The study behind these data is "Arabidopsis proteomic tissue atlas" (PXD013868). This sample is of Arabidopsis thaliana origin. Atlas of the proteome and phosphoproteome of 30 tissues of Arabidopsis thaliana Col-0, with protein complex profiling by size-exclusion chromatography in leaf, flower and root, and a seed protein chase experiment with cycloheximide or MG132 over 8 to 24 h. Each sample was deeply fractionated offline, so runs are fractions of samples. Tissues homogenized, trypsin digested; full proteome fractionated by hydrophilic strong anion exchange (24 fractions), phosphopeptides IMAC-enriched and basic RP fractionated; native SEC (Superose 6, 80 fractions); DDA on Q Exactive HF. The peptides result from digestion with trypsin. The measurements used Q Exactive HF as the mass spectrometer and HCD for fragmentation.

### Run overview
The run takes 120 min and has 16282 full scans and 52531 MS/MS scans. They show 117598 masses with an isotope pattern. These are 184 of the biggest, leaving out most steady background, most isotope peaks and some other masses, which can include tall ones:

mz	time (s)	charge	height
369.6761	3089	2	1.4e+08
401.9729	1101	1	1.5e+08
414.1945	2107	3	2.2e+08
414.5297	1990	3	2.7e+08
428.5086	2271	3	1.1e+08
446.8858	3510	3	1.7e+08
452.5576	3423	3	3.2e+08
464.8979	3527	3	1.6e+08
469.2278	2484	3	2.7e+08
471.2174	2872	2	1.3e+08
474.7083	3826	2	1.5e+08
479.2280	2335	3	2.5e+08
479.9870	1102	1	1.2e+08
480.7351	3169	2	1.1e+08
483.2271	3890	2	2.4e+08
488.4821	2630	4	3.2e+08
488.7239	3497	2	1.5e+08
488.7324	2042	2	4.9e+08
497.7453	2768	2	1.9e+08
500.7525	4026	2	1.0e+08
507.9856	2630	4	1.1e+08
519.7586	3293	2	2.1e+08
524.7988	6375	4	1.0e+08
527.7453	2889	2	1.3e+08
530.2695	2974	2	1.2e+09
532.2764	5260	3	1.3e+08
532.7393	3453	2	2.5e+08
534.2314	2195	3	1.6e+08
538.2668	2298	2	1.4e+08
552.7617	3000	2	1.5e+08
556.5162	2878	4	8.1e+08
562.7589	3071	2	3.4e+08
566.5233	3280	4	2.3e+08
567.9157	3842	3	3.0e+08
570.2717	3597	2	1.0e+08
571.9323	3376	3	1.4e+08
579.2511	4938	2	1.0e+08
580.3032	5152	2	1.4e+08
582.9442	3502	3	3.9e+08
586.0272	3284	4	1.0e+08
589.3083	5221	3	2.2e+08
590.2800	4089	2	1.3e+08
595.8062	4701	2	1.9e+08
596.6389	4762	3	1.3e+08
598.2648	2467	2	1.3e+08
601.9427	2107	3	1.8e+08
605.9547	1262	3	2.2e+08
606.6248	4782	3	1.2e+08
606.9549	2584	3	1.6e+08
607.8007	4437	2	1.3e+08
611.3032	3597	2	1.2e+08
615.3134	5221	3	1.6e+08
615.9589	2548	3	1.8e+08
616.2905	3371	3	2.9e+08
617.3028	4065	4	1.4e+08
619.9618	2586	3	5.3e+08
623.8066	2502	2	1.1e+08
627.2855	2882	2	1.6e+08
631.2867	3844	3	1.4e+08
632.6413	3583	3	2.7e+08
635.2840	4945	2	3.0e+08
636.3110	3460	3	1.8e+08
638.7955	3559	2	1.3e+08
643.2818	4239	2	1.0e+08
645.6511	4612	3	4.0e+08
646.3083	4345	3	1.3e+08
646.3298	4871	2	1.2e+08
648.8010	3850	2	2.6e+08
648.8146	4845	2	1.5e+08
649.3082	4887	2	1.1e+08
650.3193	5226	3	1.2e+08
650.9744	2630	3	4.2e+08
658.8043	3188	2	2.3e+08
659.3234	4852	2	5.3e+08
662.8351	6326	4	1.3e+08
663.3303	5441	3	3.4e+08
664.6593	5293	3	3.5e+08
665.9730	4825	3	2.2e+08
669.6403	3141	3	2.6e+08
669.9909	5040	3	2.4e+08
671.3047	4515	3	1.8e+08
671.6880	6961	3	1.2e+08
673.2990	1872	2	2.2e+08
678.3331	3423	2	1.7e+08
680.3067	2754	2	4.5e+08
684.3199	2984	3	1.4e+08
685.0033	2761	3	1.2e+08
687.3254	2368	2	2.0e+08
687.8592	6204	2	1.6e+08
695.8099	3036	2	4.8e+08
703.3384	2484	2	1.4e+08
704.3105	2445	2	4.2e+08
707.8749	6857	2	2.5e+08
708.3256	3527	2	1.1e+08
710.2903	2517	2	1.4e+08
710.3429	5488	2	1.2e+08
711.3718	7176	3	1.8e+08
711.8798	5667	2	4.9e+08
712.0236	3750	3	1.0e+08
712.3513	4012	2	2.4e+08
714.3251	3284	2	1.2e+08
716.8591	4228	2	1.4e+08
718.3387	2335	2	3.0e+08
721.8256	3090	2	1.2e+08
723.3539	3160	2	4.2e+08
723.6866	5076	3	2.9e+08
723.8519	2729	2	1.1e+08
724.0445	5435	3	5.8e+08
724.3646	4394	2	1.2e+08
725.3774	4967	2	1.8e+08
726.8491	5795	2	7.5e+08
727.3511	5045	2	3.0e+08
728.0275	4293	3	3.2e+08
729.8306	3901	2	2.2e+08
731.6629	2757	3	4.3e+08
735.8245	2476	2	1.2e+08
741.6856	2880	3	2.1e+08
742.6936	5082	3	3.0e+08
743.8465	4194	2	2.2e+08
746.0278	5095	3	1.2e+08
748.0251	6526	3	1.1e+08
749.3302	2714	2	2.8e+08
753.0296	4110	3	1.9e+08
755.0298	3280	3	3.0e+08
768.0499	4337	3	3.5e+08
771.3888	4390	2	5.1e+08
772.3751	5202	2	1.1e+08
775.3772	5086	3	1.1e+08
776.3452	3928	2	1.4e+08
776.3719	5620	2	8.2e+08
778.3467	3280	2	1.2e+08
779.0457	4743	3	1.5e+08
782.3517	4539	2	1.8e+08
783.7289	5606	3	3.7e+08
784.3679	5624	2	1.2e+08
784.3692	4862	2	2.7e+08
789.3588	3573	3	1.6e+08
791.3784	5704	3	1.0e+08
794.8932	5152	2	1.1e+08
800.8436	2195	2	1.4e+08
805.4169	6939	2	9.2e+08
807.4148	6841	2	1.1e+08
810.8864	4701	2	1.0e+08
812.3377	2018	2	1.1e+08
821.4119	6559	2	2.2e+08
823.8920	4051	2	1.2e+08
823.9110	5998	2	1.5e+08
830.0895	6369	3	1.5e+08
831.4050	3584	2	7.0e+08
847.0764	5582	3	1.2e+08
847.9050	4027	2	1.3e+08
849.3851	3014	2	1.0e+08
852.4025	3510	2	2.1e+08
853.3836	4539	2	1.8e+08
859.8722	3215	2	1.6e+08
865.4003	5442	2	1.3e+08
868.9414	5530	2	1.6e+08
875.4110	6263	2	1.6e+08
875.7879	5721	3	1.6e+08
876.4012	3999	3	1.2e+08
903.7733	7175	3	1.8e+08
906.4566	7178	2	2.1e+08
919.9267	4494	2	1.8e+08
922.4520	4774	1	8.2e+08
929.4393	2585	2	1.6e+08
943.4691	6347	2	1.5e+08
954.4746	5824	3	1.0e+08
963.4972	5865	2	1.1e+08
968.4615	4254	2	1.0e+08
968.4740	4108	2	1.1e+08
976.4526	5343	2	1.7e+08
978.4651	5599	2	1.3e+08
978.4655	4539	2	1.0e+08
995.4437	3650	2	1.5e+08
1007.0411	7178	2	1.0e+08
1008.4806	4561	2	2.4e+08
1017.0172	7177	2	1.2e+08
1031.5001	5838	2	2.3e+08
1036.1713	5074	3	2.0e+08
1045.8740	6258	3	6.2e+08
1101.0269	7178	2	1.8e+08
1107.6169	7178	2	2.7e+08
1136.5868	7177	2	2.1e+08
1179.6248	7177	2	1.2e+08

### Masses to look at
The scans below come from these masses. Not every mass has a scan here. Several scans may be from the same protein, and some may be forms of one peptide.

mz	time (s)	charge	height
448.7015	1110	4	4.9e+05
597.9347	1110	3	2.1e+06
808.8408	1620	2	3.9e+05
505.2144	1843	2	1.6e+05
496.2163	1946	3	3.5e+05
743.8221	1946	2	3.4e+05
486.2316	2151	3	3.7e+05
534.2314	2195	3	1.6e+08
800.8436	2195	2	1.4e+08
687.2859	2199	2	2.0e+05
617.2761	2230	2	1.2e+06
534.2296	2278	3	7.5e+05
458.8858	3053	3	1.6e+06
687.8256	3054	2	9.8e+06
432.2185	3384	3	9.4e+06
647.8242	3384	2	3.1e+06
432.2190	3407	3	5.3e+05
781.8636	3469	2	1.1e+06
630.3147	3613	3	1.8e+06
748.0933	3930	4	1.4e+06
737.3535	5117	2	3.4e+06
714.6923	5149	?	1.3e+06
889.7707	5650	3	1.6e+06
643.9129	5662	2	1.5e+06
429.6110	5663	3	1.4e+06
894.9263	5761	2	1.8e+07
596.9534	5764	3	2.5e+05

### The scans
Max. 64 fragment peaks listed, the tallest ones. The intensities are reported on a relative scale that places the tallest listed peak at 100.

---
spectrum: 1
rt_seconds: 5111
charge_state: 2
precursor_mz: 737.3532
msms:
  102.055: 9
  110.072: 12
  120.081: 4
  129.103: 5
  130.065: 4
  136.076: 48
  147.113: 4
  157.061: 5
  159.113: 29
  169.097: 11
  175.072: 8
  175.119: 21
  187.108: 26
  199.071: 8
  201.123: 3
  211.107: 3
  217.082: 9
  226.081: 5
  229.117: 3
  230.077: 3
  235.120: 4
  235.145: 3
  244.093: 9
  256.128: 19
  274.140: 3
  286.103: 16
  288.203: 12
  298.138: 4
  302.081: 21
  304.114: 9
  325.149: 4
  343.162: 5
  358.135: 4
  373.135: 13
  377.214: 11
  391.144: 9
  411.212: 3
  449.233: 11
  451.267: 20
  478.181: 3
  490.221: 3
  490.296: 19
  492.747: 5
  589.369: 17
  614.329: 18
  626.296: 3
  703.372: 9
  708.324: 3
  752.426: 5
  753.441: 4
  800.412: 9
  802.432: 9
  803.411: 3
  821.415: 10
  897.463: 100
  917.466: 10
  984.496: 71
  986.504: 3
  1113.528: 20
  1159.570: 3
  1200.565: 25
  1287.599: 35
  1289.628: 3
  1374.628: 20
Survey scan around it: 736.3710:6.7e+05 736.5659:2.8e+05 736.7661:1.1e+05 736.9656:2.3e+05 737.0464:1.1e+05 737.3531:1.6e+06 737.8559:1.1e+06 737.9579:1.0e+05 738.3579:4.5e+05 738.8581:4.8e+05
Possible identities: {"VSSSESPWYYLR": "confident"}
Protein: Syndetin (At2g27900, A0A178VVF6)
Interpreted peaks: 175.119 (y1 +R); 288.203 (y2 +L); 451.267 (y3 +Y); 614.329 (y4 +Y); 800.412 (y5 +W); 897.463 (y6 +P); 449.233 (y6 2+); 984.496 (y7 +S); 492.747 (y7 2+); 1113.528 (y8 +E); 1200.565 (y9 +S); 1287.599 (y10 +S); 1374.628 (y11 +S); 187.108 (b2 +VS); 274.140 (b3 +S); 490.221 (b5 +SE); 169.097 (b2-H2O); 256.128 (b3-H2O); 343.162 (b4-H2O); 159.113 (a2); 157.061 (SS-H2O internal); 175.072 (SS internal); 199.071 (SE-H2O internal); 217.082 (SE internal); 286.103 (SSE-H2O internal); 304.114 (SSE internal); 391.144 (SSSE internal); 626.296 (WYYL internal); 102.055 (imm E); 136.076 (imm Y)

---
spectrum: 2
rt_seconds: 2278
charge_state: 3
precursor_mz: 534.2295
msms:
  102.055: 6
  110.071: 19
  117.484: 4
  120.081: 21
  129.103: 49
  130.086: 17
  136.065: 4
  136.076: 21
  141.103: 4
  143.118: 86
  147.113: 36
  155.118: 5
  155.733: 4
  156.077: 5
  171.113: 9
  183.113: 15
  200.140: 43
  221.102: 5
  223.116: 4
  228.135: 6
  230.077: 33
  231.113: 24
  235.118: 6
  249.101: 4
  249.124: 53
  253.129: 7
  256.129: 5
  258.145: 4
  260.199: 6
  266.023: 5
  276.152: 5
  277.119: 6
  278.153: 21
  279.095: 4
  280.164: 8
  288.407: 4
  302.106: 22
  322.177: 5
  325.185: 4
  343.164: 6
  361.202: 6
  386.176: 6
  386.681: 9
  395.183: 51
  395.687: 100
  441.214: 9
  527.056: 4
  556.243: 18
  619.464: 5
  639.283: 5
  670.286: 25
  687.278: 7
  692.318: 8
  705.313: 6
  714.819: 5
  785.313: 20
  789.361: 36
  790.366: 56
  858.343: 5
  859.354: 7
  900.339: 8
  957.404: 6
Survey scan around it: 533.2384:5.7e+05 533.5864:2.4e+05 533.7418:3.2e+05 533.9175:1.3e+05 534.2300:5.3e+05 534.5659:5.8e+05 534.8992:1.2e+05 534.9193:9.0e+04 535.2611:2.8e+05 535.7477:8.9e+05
Possible identities: {"NLKEESDDNDYMK": "confident"}
Protein: Annexin D2 (ANN2, Q9XEE2)
Interpreted peaks: 147.113 (y1 +K); 278.153 (y2 +M); 441.214 (y3 +Y); 556.243 (y4 +D); 670.286 (y5 +N); 785.313 (y6 +D); 900.339 (y7 +D); 687.278 (y11 2+); 228.135 (b2 +NL); 129.103 (y1-H2O); 130.086 (y1-NH3); 200.140 (a2); 102.055 (imm E); 136.076 (imm Y)

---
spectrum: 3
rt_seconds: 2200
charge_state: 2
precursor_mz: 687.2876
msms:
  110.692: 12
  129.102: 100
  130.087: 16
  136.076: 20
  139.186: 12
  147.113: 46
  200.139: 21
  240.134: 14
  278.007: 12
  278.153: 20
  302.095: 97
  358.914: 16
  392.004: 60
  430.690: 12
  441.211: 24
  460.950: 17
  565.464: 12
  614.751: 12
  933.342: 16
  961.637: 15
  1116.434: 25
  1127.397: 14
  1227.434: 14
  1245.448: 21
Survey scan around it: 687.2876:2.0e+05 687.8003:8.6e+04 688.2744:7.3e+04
Compared with scan 2, the neutral mass is about 227.11 Da lighter. The peaks in common include that scan's y1, y2 and y3.
Possible identities: {"KEESDDNDYMK": "fairly confident"}
Protein: Annexin D2 (ANN2, Q9XEE2)
Interpreted peaks: 147.113 (y1 +K); 278.153 (y2 +M); 441.211 (y3 +Y); 1116.434 (y9); 1245.448 (y10 +E); 933.342 (b8); 1227.434 (b10 +YM); 129.102 (y1-H2O); 130.087 (y1-NH3); 240.134 (b2-H2O); 136.076 (imm Y)

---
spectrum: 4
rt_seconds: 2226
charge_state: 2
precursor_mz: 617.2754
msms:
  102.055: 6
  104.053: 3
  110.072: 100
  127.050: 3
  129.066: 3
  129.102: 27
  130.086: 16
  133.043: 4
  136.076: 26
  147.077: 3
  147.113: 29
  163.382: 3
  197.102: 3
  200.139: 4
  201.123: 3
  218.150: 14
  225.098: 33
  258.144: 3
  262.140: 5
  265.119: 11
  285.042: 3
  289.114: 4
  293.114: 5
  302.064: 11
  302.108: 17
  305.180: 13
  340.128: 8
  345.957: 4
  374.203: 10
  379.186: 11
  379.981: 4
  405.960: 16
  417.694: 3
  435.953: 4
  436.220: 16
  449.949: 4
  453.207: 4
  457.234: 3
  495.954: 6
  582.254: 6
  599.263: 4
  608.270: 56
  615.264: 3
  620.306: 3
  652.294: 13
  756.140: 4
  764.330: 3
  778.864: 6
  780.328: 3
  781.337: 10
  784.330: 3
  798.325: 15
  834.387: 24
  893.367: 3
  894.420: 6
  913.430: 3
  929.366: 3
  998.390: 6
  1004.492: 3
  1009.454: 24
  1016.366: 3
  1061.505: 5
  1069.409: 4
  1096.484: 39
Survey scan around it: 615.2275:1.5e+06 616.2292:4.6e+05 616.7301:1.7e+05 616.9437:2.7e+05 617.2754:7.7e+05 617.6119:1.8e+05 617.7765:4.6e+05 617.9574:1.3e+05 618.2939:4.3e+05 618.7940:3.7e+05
Possible identities: {"HSDLESEMSAK": "confident"}
Protein: Nuclear-pore anchor (NUA, A4GSN8)
Interpreted peaks: 147.113 (y1 +K); 218.150 (y2 +A); 305.180 (y3 +S); 436.220 (y4 +M); 652.294 (y6 +SE); 781.337 (y7 +E); 894.420 (y8 +L); 1009.454 (y9 +D); 1096.484 (y10 +S); 225.098 (b2 +HS); 340.128 (b3 +D); 453.207 (b4 +L); 582.254 (b5 +E); 798.325 (b7 +SE); 929.366 (b8 +M); 129.102 (y1-H2O); 130.086 (y1-NH3); 200.139 (y2-H2O); 201.123 (y2-NH3); 998.390 (b9-H2O); 1069.409 (b10-H2O); 197.102 (a2); 608.270 (parent-H2O 2+); 102.055 (imm E); 104.053 (imm M); 110.072 (imm H)

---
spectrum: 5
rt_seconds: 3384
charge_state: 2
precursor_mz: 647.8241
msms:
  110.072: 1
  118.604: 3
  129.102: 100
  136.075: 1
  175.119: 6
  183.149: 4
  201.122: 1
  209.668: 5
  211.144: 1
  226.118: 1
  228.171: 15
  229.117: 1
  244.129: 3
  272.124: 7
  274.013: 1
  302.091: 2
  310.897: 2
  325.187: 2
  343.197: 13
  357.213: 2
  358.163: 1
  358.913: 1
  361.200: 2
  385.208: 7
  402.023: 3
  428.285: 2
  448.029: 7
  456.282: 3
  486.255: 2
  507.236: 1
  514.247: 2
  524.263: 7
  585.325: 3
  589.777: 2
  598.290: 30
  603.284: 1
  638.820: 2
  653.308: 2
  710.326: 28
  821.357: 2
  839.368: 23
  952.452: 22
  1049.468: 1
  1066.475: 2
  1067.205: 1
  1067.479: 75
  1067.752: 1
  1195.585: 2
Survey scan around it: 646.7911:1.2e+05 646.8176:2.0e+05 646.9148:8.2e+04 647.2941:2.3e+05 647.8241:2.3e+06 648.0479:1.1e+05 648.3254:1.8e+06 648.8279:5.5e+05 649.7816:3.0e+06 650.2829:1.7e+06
Possible identities: {"VKDLEGEYWR": "confident"}
Protein: Lysine-specific demethylase JMJ14 (JMJ14, Q8GUI6)
Interpreted peaks: 175.119 (y1 +R); 361.200 (y2 +W); 524.263 (y3 +Y); 653.308 (y4 +E); 710.326 (y5 +G); 839.368 (y6 +E); 952.452 (y7 +L); 1067.479 (y8 +D); 1195.585 (y9 +K); 598.290 (y9 2+); 228.171 (b2 +VK); 343.197 (b3 +D); 456.282 (b4 +L); 585.325 (b5 +E); 507.236 (y3-NH3); 821.357 (y6-H2O); 1049.468 (y8-H2O); 589.777 (y9-NH3 2+); 211.144 (b2-NH3); 325.187 (b3-H2O); 428.285 (a4); 638.820 (parent-H2O 2+); 201.122 (DL-CO internal); 229.117 (DL internal); 244.129 (KD internal); 357.213 (KDL internal); 358.163 (DLE internal); 486.255 (KDLE internal); 136.075 (imm Y)

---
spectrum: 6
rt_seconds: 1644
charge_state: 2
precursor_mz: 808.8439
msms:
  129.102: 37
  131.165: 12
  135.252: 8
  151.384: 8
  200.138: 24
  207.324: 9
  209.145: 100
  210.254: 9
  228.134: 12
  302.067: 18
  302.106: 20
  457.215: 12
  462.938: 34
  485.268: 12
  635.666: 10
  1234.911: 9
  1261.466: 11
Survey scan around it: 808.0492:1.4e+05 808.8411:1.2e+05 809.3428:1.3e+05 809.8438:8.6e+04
Possible identities: {"NLKEESDDNDYM(+15.99)K": "fairly confident"}
Protein: Annexin D2 (ANN2, Q9XEE2)
Interpreted peaks: 457.215 (y3 +YM(+15.99)K); 1261.466 (y10); 228.134 (b2 +NL); 485.268 (b4 +KE); 129.102 (y1-H2O); 200.138 (a2)

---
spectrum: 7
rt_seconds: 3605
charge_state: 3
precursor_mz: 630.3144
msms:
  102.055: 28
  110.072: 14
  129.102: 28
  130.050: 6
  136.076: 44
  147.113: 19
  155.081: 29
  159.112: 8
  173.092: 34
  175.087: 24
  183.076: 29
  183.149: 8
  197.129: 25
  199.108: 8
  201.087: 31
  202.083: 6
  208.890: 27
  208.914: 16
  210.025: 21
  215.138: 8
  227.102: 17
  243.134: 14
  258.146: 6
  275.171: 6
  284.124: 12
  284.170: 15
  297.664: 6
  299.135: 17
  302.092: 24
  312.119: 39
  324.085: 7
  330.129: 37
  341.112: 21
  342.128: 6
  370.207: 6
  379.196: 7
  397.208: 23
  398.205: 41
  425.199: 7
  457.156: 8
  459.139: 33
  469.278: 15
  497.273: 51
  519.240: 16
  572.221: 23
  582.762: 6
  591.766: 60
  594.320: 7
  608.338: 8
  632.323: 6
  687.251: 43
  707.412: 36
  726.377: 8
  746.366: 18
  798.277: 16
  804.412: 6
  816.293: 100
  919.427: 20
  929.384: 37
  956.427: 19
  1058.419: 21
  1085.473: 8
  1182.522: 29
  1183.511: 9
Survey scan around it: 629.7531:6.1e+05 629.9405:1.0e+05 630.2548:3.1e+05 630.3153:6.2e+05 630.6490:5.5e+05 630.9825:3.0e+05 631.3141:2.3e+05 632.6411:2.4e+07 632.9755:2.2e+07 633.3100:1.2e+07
Possible identities: {"VPSNVPLPEDDAEQ(+0.98)LHK": "fairly confident"}
Protein: Annexin D2 (ANN2, Q9XEE2)
Interpreted peaks: 147.113 (y1 +K); 284.170 (y2 +H); 726.377 (y6); 956.427 (y8 +DD); 1085.473 (y9 +E); 1182.522 (y10 +P); 591.766 (y10 2+); 746.366 (y13 2+ +VPL); 197.129 (b2 +VP); 398.205 (b4 +SN); 497.273 (b5 +V); 594.320 (b6 +P); 707.412 (b7 +L); 129.102 (y1-H2O); 582.762 (y10-H2O 2+); 370.207 (a4); 469.278 (a5); 299.135 (PSN internal); 312.119 (AEQ(+0.98)-H2O internal); 330.129 (AEQ(+0.98) internal); 342.128 (PED internal); 457.156 (PEDD internal); 608.338 (PSNVPL internal); 102.055 (imm E); 110.072 (imm H)

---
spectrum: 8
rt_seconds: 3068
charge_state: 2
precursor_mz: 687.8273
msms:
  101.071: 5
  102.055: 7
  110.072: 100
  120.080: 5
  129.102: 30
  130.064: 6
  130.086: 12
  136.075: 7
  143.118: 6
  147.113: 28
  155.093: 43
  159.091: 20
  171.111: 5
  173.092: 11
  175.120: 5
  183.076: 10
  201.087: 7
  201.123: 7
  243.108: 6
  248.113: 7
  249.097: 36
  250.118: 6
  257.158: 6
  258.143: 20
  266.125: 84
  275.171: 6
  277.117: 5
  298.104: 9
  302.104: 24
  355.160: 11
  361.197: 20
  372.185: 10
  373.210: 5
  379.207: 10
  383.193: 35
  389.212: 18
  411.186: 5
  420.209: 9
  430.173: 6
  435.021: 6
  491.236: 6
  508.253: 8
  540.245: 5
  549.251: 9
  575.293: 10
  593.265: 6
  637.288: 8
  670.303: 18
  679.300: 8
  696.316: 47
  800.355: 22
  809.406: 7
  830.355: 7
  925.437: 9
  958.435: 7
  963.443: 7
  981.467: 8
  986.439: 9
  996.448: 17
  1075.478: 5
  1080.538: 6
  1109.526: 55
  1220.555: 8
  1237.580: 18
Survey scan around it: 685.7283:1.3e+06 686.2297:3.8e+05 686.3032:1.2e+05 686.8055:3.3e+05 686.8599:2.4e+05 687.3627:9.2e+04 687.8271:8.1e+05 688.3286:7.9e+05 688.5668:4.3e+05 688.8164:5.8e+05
Possible identities: {"HQLEEYWNQK": "confident"}
Protein: Lysine-specific demethylase JMJ14 (JMJ14, Q8GUI6)
Interpreted peaks: 147.113 (y1 +K); 275.171 (y2 +Q); 389.212 (y3 +N); 575.293 (y4 +W); 996.448 (y7 +EEY); 1109.526 (y8 +L); 1237.580 (y9 +Q); 266.125 (b2 +HQ); 379.207 (b3 +L); 508.253 (b4 +E); 637.288 (b5 +E); 800.355 (b6 +Y); 986.439 (b7 +W); 129.102 (y1-H2O); 130.086 (y1-NH3); 258.143 (y2-NH3); 372.185 (y3-NH3); 1220.555 (y9-NH3); 248.113 (b2-H2O); 249.097 (b2-NH3); 361.197 (b3-H2O); 958.435 (a7); 243.108 (NQ internal); 101.071 (imm Q); 102.055 (imm E); 110.072 (imm H); 136.075 (imm Y); 159.091 (imm W)

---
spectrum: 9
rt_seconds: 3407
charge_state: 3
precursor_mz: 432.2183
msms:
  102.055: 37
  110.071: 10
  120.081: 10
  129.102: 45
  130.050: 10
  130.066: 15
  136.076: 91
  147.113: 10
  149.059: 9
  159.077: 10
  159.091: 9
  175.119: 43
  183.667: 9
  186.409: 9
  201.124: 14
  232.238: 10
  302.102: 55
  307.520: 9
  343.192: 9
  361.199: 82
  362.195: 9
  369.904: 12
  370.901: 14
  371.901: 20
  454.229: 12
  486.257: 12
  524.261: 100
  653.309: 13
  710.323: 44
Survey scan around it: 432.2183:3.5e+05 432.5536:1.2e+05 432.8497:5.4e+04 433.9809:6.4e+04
The same neutral mass as scan 5, at another charge and at about the same time. The peaks in common include scan 5's b3, y1, y2, y3, y4 and y5.
Possible identities: {"VKDLEGEYWR": "confident"}
Protein: Lysine-specific demethylase JMJ14 (JMJ14, Q8GUI6)
Interpreted peaks: 175.119 (y1 +R); 361.199 (y2 +W); 524.261 (y3 +Y); 653.309 (y4 +E); 710.323 (y5 +G); 343.192 (b3 +VKD); 486.257 (KDLE internal); 102.055 (imm E); 136.076 (imm Y); 159.091 (imm W)

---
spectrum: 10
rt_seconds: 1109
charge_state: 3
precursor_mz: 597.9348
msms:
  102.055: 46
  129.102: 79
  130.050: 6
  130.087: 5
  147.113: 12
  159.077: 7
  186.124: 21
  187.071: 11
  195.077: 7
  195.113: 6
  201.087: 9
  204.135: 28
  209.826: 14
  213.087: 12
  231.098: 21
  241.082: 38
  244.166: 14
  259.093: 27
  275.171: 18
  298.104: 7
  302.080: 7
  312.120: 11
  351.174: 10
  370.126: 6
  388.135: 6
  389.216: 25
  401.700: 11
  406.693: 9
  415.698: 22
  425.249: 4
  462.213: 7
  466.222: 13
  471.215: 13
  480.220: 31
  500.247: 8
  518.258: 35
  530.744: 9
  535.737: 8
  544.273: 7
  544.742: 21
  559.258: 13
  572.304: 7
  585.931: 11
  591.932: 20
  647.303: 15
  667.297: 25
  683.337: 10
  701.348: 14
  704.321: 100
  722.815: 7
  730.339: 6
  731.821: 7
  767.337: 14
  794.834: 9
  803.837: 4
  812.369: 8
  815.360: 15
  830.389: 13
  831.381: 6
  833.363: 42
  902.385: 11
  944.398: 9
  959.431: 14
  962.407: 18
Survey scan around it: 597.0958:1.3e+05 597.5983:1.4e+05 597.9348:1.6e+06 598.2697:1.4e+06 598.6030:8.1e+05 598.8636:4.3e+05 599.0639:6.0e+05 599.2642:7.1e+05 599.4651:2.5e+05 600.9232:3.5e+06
Possible identities: {"GKKEEEEEEGEENAGK": "confident"}
Protein: Tudor/PWWP/MBT superfamily protein (At5g10950, Q9LEU5)
Interpreted peaks: 147.113 (y1 +K); 204.135 (y2 +G); 275.171 (y3 +A); 389.216 (y4 +N); 195.113 (y4 2+); 518.258 (y5 +E); 647.303 (y6 +E); 704.321 (y7 +G); 833.363 (y8 +E); 962.407 (y9 +E); 803.837 (y14 2+); 186.124 (b2 +GK); 572.304 (b5 +KEE); 701.348 (b6 +E); 351.174 (b6 2+); 830.389 (b7 +E); 415.698 (b7 2+); 959.431 (b8 +E); 480.220 (b8 2+); 544.742 (b9 2+ +E); 794.834 (b14 2+); 129.102 (y1-H2O); 130.087 (y1-NH3); 500.247 (y5-H2O); 815.360 (y8-H2O); 944.398 (y9-H2O); 425.249 (b4-H2O); 683.337 (b6-H2O); 406.693 (b7-H2O 2+); 471.215 (b8-H2O 2+); 535.737 (b9-H2O 2+); 591.932 (parent-H2O 3+); 159.077 (EG-CO internal); 187.071 (EG internal); 231.098 (EE-CO internal); 241.082 (EE-H2O internal); 259.093 (EE internal); 370.126 (EEE-H2O internal); 388.135 (EEE internal); 102.055 (imm E)

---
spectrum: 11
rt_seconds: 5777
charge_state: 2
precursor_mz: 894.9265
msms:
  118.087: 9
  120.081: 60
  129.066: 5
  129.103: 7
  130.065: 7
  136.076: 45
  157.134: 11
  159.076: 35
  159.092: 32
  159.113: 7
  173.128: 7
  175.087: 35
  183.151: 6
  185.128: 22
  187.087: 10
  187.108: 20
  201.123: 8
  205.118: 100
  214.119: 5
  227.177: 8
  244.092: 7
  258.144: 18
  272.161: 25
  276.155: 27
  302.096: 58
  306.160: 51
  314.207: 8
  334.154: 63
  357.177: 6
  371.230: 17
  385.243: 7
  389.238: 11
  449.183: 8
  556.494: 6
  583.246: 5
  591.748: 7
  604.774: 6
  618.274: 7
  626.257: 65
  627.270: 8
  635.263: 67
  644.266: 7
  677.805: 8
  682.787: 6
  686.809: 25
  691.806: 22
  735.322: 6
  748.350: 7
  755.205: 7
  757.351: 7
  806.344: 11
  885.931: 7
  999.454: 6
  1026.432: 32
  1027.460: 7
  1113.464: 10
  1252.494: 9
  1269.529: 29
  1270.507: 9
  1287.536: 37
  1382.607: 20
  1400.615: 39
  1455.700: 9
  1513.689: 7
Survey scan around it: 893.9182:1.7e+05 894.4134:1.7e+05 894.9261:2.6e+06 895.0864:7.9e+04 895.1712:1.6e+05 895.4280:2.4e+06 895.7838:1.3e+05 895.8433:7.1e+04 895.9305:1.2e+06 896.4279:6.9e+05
Possible identities: {"FWDDKNGYSSSILASV": "confident"}
Protein: Acidic endochitinase (CHIB1, P19172)
Interpreted peaks: 118.087 (y1 +V); 205.118 (y2 +S); 276.155 (y3 +A); 389.238 (y4 +L); 1455.700 (y14); 334.154 (b2 +FW); 449.183 (b3 +D); 806.344 (b6 +DKN); 1026.432 (b8 +GY); 1113.464 (b9 +S); 1287.536 (b11 +SS); 644.266 (b11 2+); 1400.615 (b12 +I); 1513.689 (b13 +L); 757.351 (b13 2+); 187.108 (y2-H2O); 258.144 (y3-H2O); 371.230 (y4-H2O); 591.748 (b10-H2O 2+); 1269.529 (b11-H2O); 1270.507 (b11-NH3); 635.263 (b11-H2O 2+); 1382.607 (b12-H2O); 691.806 (b12-H2O 2+); 748.350 (b13-H2O 2+); 306.160 (a2); 885.931 (parent-H2O 2+); 157.134 (LA-CO internal); 159.076 (AS internal); 173.128 (SI-CO internal); 185.128 (LA internal); 201.123 (SI internal); 227.177 (IL internal); 272.161 (LAS internal); 314.207 (SIL internal); 385.243 (SILA internal); 120.081 (imm F); 136.076 (imm Y); 159.092 (imm W)

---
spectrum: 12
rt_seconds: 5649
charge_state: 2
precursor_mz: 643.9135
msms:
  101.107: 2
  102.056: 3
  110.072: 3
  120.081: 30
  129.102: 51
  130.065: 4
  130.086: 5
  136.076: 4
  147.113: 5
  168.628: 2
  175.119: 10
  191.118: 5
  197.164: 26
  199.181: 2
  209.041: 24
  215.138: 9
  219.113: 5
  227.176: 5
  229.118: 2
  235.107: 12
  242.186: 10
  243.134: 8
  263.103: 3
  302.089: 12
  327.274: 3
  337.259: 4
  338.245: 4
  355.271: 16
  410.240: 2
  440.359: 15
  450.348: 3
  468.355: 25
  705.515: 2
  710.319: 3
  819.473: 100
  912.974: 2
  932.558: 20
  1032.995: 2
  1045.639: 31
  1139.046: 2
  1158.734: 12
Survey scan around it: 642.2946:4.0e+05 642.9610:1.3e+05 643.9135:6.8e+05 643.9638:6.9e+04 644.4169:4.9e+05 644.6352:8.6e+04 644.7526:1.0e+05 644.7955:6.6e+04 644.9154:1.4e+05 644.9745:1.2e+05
Possible identities: {"KLLLPLVSTFR": "confident"}
Protein: Annexin D2 (ANN2, Q9XEE2)
Interpreted peaks: 175.119 (y1 +R); 819.473 (y7); 410.240 (y7 2+); 932.558 (y8 +L); 1045.639 (y9 +L); 1158.734 (y10 +L); 242.186 (b2 +KL); 355.271 (b3 +L); 468.355 (b4 +L); 337.259 (b3-H2O); 338.245 (b3-NH3); 450.348 (b4-H2O); 101.107 (a1); 327.274 (a3); 440.359 (a4); 199.181 (LL-CO internal); 227.176 (LL internal); 120.081 (imm F)

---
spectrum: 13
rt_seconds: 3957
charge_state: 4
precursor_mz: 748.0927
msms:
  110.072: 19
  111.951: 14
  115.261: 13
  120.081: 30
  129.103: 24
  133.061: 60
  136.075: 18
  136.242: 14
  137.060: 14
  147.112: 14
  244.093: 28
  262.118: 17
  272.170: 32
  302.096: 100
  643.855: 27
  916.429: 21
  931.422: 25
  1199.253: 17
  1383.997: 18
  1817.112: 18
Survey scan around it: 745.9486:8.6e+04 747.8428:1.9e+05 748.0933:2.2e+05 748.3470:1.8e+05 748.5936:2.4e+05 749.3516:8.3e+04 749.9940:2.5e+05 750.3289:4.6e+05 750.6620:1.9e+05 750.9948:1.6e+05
Possible identities: no reliable match

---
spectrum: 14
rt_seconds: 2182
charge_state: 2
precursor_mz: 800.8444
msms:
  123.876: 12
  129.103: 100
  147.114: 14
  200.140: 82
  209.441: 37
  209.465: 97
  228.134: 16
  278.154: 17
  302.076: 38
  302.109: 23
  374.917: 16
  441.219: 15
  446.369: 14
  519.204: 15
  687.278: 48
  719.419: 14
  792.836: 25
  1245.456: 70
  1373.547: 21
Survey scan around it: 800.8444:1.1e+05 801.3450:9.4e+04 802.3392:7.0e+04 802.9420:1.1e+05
Same neutral mass as scan 2, at another charge, but 2 min earlier. Shared peaks include scan 2's b2, y1, y2, y3 and y11 2+.
Possible identities: {"NLKEESDDNDYMK": "fairly confident"}
Protein: Annexin D2 (ANN2, Q9XEE2)
Interpreted peaks: 147.114 (y1 +K); 278.154 (y2 +M); 441.219 (y3 +Y); 1245.456 (y10); 1373.547 (y11 +K); 687.278 (y11 2+); 228.134 (b2 +NL); 129.103 (y1-H2O); 200.140 (a2)

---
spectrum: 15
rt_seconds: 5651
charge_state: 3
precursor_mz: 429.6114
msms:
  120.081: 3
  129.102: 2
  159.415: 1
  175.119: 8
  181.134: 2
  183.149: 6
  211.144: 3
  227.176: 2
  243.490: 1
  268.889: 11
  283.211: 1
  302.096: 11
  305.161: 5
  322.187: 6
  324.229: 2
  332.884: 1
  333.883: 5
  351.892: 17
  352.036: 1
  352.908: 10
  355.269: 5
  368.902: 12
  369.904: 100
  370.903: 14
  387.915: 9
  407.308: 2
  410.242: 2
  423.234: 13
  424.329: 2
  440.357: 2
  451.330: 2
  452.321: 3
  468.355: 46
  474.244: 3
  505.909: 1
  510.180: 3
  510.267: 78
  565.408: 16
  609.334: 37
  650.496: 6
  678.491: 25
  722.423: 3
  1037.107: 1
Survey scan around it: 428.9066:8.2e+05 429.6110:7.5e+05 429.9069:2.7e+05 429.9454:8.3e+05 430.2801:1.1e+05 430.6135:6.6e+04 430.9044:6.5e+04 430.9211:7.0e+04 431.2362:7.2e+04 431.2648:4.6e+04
Same neutral mass as scan 12, at another charge and at about the same time. Shared peaks include that scan's b3, b4, y1 and y7 2+.
Possible identities: {"KLLLPLVSTFR": "confident"}
Protein: Annexin D2 (ANN2, Q9XEE2)
Interpreted peaks: 175.119 (y1 +R); 322.187 (y2 +F); 423.234 (y3 +T); 510.267 (y4 +S); 609.334 (y5 +V); 722.423 (y6 +L); 410.242 (y7 2+ +P); 355.269 (b3 +KLL); 468.355 (b4 +L); 565.408 (b5 +P); 283.211 (b5 2+); 678.491 (b6 +L); 305.161 (y2-NH3); 451.330 (b4-NH3); 440.357 (a4); 650.496 (a6); 183.149 (LP-CO internal); 211.144 (LP internal); 227.176 (LL internal); 324.229 (LLP internal); 120.081 (imm F)

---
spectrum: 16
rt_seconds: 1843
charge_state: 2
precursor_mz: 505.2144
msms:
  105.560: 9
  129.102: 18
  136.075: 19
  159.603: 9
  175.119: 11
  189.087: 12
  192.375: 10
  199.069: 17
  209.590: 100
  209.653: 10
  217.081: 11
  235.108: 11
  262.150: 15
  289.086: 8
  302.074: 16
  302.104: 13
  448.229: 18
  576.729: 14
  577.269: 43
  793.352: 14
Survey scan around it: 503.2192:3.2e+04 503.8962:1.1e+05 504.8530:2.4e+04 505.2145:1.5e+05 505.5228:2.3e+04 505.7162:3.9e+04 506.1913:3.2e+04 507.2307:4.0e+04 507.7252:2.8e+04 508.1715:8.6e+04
Possible identities: {"ESSEEWSR": "confident"}
Protein: Nuclear-pore anchor (NUA, A4GSN8)
Interpreted peaks: 175.119 (y1 +R); 262.150 (y2 +S); 448.229 (y3 +W); 577.269 (y4 +E); 793.352 (y6 +SE); 217.081 (b2 +ES); 199.069 (b2-H2O); 189.087 (a2)

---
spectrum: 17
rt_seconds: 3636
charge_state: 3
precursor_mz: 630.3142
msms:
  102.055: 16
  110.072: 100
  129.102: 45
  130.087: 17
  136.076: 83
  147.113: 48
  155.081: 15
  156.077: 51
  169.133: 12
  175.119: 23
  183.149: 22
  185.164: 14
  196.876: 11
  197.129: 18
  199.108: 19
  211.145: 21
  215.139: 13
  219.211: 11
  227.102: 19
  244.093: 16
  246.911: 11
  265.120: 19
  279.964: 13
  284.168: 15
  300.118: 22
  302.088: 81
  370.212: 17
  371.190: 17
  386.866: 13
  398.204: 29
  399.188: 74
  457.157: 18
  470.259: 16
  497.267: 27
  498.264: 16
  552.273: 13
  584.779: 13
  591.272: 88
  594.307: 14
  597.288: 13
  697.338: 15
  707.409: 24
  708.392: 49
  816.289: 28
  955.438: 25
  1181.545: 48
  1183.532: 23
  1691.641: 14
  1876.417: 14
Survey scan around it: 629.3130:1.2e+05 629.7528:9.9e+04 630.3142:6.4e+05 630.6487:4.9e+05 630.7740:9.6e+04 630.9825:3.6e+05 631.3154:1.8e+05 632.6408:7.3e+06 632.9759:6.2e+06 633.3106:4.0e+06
Same precursor as scan 7. A modification may sit on another residue here, which would move the fragments between the two sites. The peaks in common include scan 7's b2, y1 and y2.
Possible identities: {"VPSN(+0.98)VPLPEDDAEQLHK": "leaning", "VPSNVPLPEDDAEQLHK isolated at M+1": "doubtful"}
Deamidation and a 13C precursor both add about 1 Da.
Protein: Annexin D2 (ANN2, Q9XEE2)
Interpreted peaks under the best match: 147.113 (y1 +K); 284.168 (y2 +H); 955.438 (y8); 1181.545 (y10 +PE); 591.272 (y10 2+); 597.288 (y16 3+); 197.129 (b2 +VP); 399.188 (b4 +SN(+0.98)); 708.392 (b7 +VPL); 129.102 (y1-H2O); 130.087 (y1-NH3); 169.133 (a2); 371.190 (a4); 300.118 (PSN(+0.98) internal); 457.157 (PEDD internal); 102.055 (imm E); 110.072 (imm H)

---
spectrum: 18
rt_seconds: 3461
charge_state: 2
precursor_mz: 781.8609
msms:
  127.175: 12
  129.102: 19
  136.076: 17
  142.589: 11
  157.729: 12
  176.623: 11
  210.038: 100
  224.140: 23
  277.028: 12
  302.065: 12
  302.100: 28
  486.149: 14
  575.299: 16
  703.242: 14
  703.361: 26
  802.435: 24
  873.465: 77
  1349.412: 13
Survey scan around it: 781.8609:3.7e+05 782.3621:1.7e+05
Possible identities: {"EDGSDSVAVQLADEK": "fairly confident"}
Protein: Diphosphomevalonate decarboxylase MVD2, peroxisomal (MVD2, F4JCU3)
Interpreted peaks: 575.299 (y5); 703.361 (y6 +Q); 802.435 (y7 +V); 873.465 (y8 +A); 302.100 (b3 +EDG); 129.102 (y1-H2O); 486.149 (b5-H2O)

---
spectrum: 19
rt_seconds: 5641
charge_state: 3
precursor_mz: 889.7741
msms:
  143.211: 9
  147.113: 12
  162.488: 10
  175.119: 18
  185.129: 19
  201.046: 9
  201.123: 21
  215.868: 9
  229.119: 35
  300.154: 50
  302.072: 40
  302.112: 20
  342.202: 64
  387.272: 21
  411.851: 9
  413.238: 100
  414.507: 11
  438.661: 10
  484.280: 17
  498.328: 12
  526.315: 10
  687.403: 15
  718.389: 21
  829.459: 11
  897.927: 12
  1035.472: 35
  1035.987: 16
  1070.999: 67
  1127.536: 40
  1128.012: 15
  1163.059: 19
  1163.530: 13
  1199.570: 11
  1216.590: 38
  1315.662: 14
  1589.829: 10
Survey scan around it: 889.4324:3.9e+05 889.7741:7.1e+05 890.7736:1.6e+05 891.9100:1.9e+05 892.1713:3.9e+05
Possible identities: {"IDIALAC(+57.02)DADGVHVGQSDMPVDLVR isolated at M+1": "fairly confident"}
Protein: Thiamine biosynthetic bifunctional enzyme TH1, chloroplastic (TH1, Q5M731)
Interpreted peaks: 175.119 (y1 +R); 387.272 (y3 +LV); 829.459 (y7); 1216.590 (y11); 1315.662 (y12 +V); 897.927 (y17 2+); 1035.472 (y19 2+ +C(+57.02)D); 1070.999 (y20 2+ +A); 1127.536 (y21 2+ +L); 1163.059 (y22 2+ +A); 229.119 (b2 +ID); 342.202 (b3 +I); 413.238 (b4 +A); 526.315 (b5 +L); 484.280 (y4-H2O); 1199.570 (y11-NH3); 201.123 (a2); 498.328 (a5); 185.129 (IA internal); 300.154 (DIA internal)

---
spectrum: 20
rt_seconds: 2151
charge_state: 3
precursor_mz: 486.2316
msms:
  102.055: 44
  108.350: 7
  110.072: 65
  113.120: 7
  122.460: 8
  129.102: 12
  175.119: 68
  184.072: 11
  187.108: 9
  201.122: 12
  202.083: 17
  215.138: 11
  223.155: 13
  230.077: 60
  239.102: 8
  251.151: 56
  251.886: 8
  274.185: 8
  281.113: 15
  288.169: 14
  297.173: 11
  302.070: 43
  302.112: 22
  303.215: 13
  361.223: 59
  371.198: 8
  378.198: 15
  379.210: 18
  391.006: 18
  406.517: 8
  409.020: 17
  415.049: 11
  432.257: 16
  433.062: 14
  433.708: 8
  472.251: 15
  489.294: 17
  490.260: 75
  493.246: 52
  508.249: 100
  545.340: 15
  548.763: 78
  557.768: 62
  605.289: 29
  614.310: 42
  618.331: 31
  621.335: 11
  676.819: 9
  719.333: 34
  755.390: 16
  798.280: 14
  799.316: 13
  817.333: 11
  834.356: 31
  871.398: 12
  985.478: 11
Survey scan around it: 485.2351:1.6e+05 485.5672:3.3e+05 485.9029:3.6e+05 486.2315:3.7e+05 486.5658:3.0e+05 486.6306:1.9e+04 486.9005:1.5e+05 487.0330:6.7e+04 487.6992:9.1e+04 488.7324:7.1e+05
Possible identities: {"NDLETEHEKWR": "confident"}
Protein: Nuclear-pore anchor (NUA, A4GSN8)
Interpreted peaks: 175.119 (y1 +R); 489.294 (y3 +KW); 618.331 (y4 +E); 755.390 (y5 +H); 378.198 (y5 2+); 985.478 (y7 +TE); 493.246 (y7 2+); 557.768 (y8 2+ +E); 614.310 (y9 2+ +L); 230.077 (b2 +ND); 548.763 (y8-H2O 2+); 202.083 (a2); 102.055 (imm E); 110.072 (imm H)
Probably mixed in: HLQEIDNDESVR, 3+, precursor 485.57. Ions: 251.151 (b2); 274.185 (y2); 379.210 (b3); 490.260 (y4); 508.249 (b4); 605.289 (y5); 621.335 (b5); 719.333 (y6); 834.356 (y7)

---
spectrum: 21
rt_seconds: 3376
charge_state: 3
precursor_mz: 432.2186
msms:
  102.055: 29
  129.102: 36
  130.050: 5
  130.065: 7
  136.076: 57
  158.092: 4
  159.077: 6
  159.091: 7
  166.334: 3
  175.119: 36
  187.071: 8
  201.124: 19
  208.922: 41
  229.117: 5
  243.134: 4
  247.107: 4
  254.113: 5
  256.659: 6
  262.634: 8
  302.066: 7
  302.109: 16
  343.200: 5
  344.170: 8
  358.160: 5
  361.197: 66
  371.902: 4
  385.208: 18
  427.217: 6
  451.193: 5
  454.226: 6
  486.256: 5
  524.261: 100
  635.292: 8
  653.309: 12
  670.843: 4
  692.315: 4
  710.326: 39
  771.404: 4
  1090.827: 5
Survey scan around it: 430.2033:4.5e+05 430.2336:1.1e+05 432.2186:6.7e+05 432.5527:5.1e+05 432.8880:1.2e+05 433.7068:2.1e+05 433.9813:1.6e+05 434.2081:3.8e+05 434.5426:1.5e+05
Same neutral mass as scan 5, in a different charge state and at about the same time. The peaks in common include that scan's b3, y1, y2, y3, y4 and y5.
Possible identities: {"VKDLEGEYWR": "confident"}
Protein: Lysine-specific demethylase JMJ14 (JMJ14, Q8GUI6)
Interpreted peaks: 175.119 (y1 +R); 361.197 (y2 +W); 524.261 (y3 +Y); 262.634 (y3 2+); 653.309 (y4 +E); 710.326 (y5 +G); 343.200 (b3 +VKD); 771.404 (b7); 158.092 (y1-NH3); 344.170 (y2-NH3); 635.292 (y4-H2O); 692.315 (y5-H2O); 159.077 (EG-CO internal); 187.071 (EG internal); 201.124 (DL-CO internal); 229.117 (DL internal); 243.134 (LE internal); 358.160 (DLE internal); 486.256 (KDLE internal); 102.055 (imm E); 136.076 (imm Y); 159.091 (imm W)

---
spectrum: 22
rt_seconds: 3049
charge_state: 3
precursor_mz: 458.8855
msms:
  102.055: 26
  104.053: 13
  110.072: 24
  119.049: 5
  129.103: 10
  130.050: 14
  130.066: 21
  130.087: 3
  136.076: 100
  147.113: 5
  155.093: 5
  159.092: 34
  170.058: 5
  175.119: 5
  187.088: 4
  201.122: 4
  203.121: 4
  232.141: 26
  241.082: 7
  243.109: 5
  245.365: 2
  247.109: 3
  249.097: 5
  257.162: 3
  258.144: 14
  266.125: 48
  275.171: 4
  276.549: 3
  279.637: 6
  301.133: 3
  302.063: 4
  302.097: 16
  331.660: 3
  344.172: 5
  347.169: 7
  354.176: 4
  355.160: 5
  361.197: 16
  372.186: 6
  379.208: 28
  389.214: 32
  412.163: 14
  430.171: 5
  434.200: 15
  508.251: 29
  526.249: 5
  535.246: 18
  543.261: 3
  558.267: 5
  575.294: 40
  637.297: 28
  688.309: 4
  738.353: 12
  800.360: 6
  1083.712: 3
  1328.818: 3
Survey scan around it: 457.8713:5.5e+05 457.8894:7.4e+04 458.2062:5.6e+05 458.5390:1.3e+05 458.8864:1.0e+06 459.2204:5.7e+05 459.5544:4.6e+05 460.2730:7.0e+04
The same neutral mass as scan 8, at another charge and at about the same time. The peaks in common include scan 8's b3, b4, b5, b6, y1, y2, y3 and y4.
Possible identities: {"HQLEEYWNQK": "confident"}
Protein: Lysine-specific demethylase JMJ14 (JMJ14, Q8GUI6)
Interpreted peaks: 147.113 (y1 +K); 275.171 (y2 +Q); 389.214 (y3 +N); 575.294 (y4 +W); 738.353 (y5 +Y); 434.200 (y6 2+ +E); 266.125 (b2 +HQ); 379.208 (b3 +L); 508.251 (b4 +E); 637.297 (b5 +E); 800.360 (b6 +Y); 129.103 (y1-H2O); 130.087 (y1-NH3); 257.162 (y2-H2O); 258.144 (y2-NH3); 372.186 (y3-NH3); 558.267 (y4-NH3); 279.637 (y4-NH3 2+); 249.097 (b2-NH3); 361.197 (b3-H2O); 243.109 (NQ internal); 102.055 (imm E); 110.072 (imm H); 136.076 (imm Y); 159.092 (imm W)

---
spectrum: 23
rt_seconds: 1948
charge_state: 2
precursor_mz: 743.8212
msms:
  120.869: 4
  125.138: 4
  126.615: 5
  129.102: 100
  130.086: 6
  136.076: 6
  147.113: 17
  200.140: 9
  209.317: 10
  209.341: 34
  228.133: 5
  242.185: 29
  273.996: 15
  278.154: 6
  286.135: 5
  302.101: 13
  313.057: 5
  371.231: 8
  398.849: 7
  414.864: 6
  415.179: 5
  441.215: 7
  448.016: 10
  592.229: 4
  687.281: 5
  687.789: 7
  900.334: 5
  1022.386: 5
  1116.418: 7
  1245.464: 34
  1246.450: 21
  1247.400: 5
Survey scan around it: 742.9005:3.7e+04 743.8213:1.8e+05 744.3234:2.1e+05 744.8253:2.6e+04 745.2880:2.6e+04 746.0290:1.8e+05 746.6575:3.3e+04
Relative to scan 3, this peptide measures about 113.07 Da heavier. Recurring here: scan 3's y1, y2, y3, y9 and y10.
Possible identities: {"LKEESDDNDYMK": "confident"}
Protein: Annexin D2 (ANN2, Q9XEE2)
Interpreted peaks: 147.113 (y1 +K); 278.154 (y2 +M); 441.215 (y3 +Y); 900.334 (y7); 1116.418 (y9 +ES); 1245.464 (y10 +E); 687.281 (y11 2+ +K); 242.185 (b2 +LK); 371.231 (b3 +E); 129.102 (y1-H2O); 130.086 (y1-NH3); 136.076 (imm Y); 687.789 (y11 2+ 13C)

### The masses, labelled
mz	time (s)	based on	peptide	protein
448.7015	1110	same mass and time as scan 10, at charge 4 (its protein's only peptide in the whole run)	GKKEEEEEEGEENAGK	Tudor/PWWP/MBT superfamily protein (Q9LEU5) (rests on one peptide)
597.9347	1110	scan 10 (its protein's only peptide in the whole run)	GKKEEEEEEGEENAGK	Tudor/PWWP/MBT superfamily protein (Q9LEU5) (rests on one peptide)
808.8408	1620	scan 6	NLKEESDDNDYM(+15.99)K	ANN2
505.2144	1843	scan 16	ESSEEWSR	NUA
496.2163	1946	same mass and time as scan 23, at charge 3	LKEESDDNDYMK	ANN2
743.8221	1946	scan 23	LKEESDDNDYMK	ANN2
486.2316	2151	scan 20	NDLETEHEKWR	NUA
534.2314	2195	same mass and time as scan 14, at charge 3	NLKEESDDNDYMK	ANN2
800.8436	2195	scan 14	NLKEESDDNDYMK	ANN2
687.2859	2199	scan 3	KEESDDNDYMK	ANN2
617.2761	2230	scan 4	HSDLESEMSAK	NUA
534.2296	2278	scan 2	NLKEESDDNDYMK	ANN2
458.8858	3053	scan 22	HQLEEYWNQK	JMJ14
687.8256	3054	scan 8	HQLEEYWNQK	JMJ14
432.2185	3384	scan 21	VKDLEGEYWR	JMJ14
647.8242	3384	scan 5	VKDLEGEYWR	JMJ14
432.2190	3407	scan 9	VKDLEGEYWR	JMJ14
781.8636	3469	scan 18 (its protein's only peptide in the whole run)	EDGSDSVAVQLADEK	MVD2 (rests on one peptide)
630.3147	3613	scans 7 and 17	VPSNVPLPEDDAEQ(+0.98)LHK	ANN2
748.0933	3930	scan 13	not assigned	-
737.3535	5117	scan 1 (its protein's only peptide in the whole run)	VSSSESPWYYLR	Syndetin (A0A178VVF6) (rests on one peptide)
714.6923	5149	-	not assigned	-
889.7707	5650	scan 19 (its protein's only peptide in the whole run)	IDIALAC(+57.02)DADGVHVGQSDMPVDLVR isolated at M+1	TH1 (rests on one peptide)
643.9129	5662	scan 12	KLLLPLVSTFR	ANN2
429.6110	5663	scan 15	KLLLPLVSTFR	ANN2
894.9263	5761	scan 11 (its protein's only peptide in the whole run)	FWDDKNGYSSSILASV	CHIB1 (rests on one peptide)
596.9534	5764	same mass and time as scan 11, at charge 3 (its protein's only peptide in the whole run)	FWDDKNGYSSSILASV	CHIB1 (rests on one peptide)

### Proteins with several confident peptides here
- Scans 2, 3, 6, 7, 12, 14, 15, 17 and 23: 5 peptides of Annexin D2 (ANN2, Q9XEE2). These scans cover residues 6-22, 147-157 and 219-231 of its 317 residues.
- Scans 4, 16 and 20: 3 peptides of Nuclear-pore anchor (NUA, A4GSN8). These scans cover residues 215-225, 291-298 and 1072-1082 of its 2093 residues.
- Scans 5, 8, 9, 21 and 22: 2 peptides of Lysine-specific demethylase JMJ14 (JMJ14, Q8GUI6). These scans cover residues 214-223 and 867-876 of its 954 residues.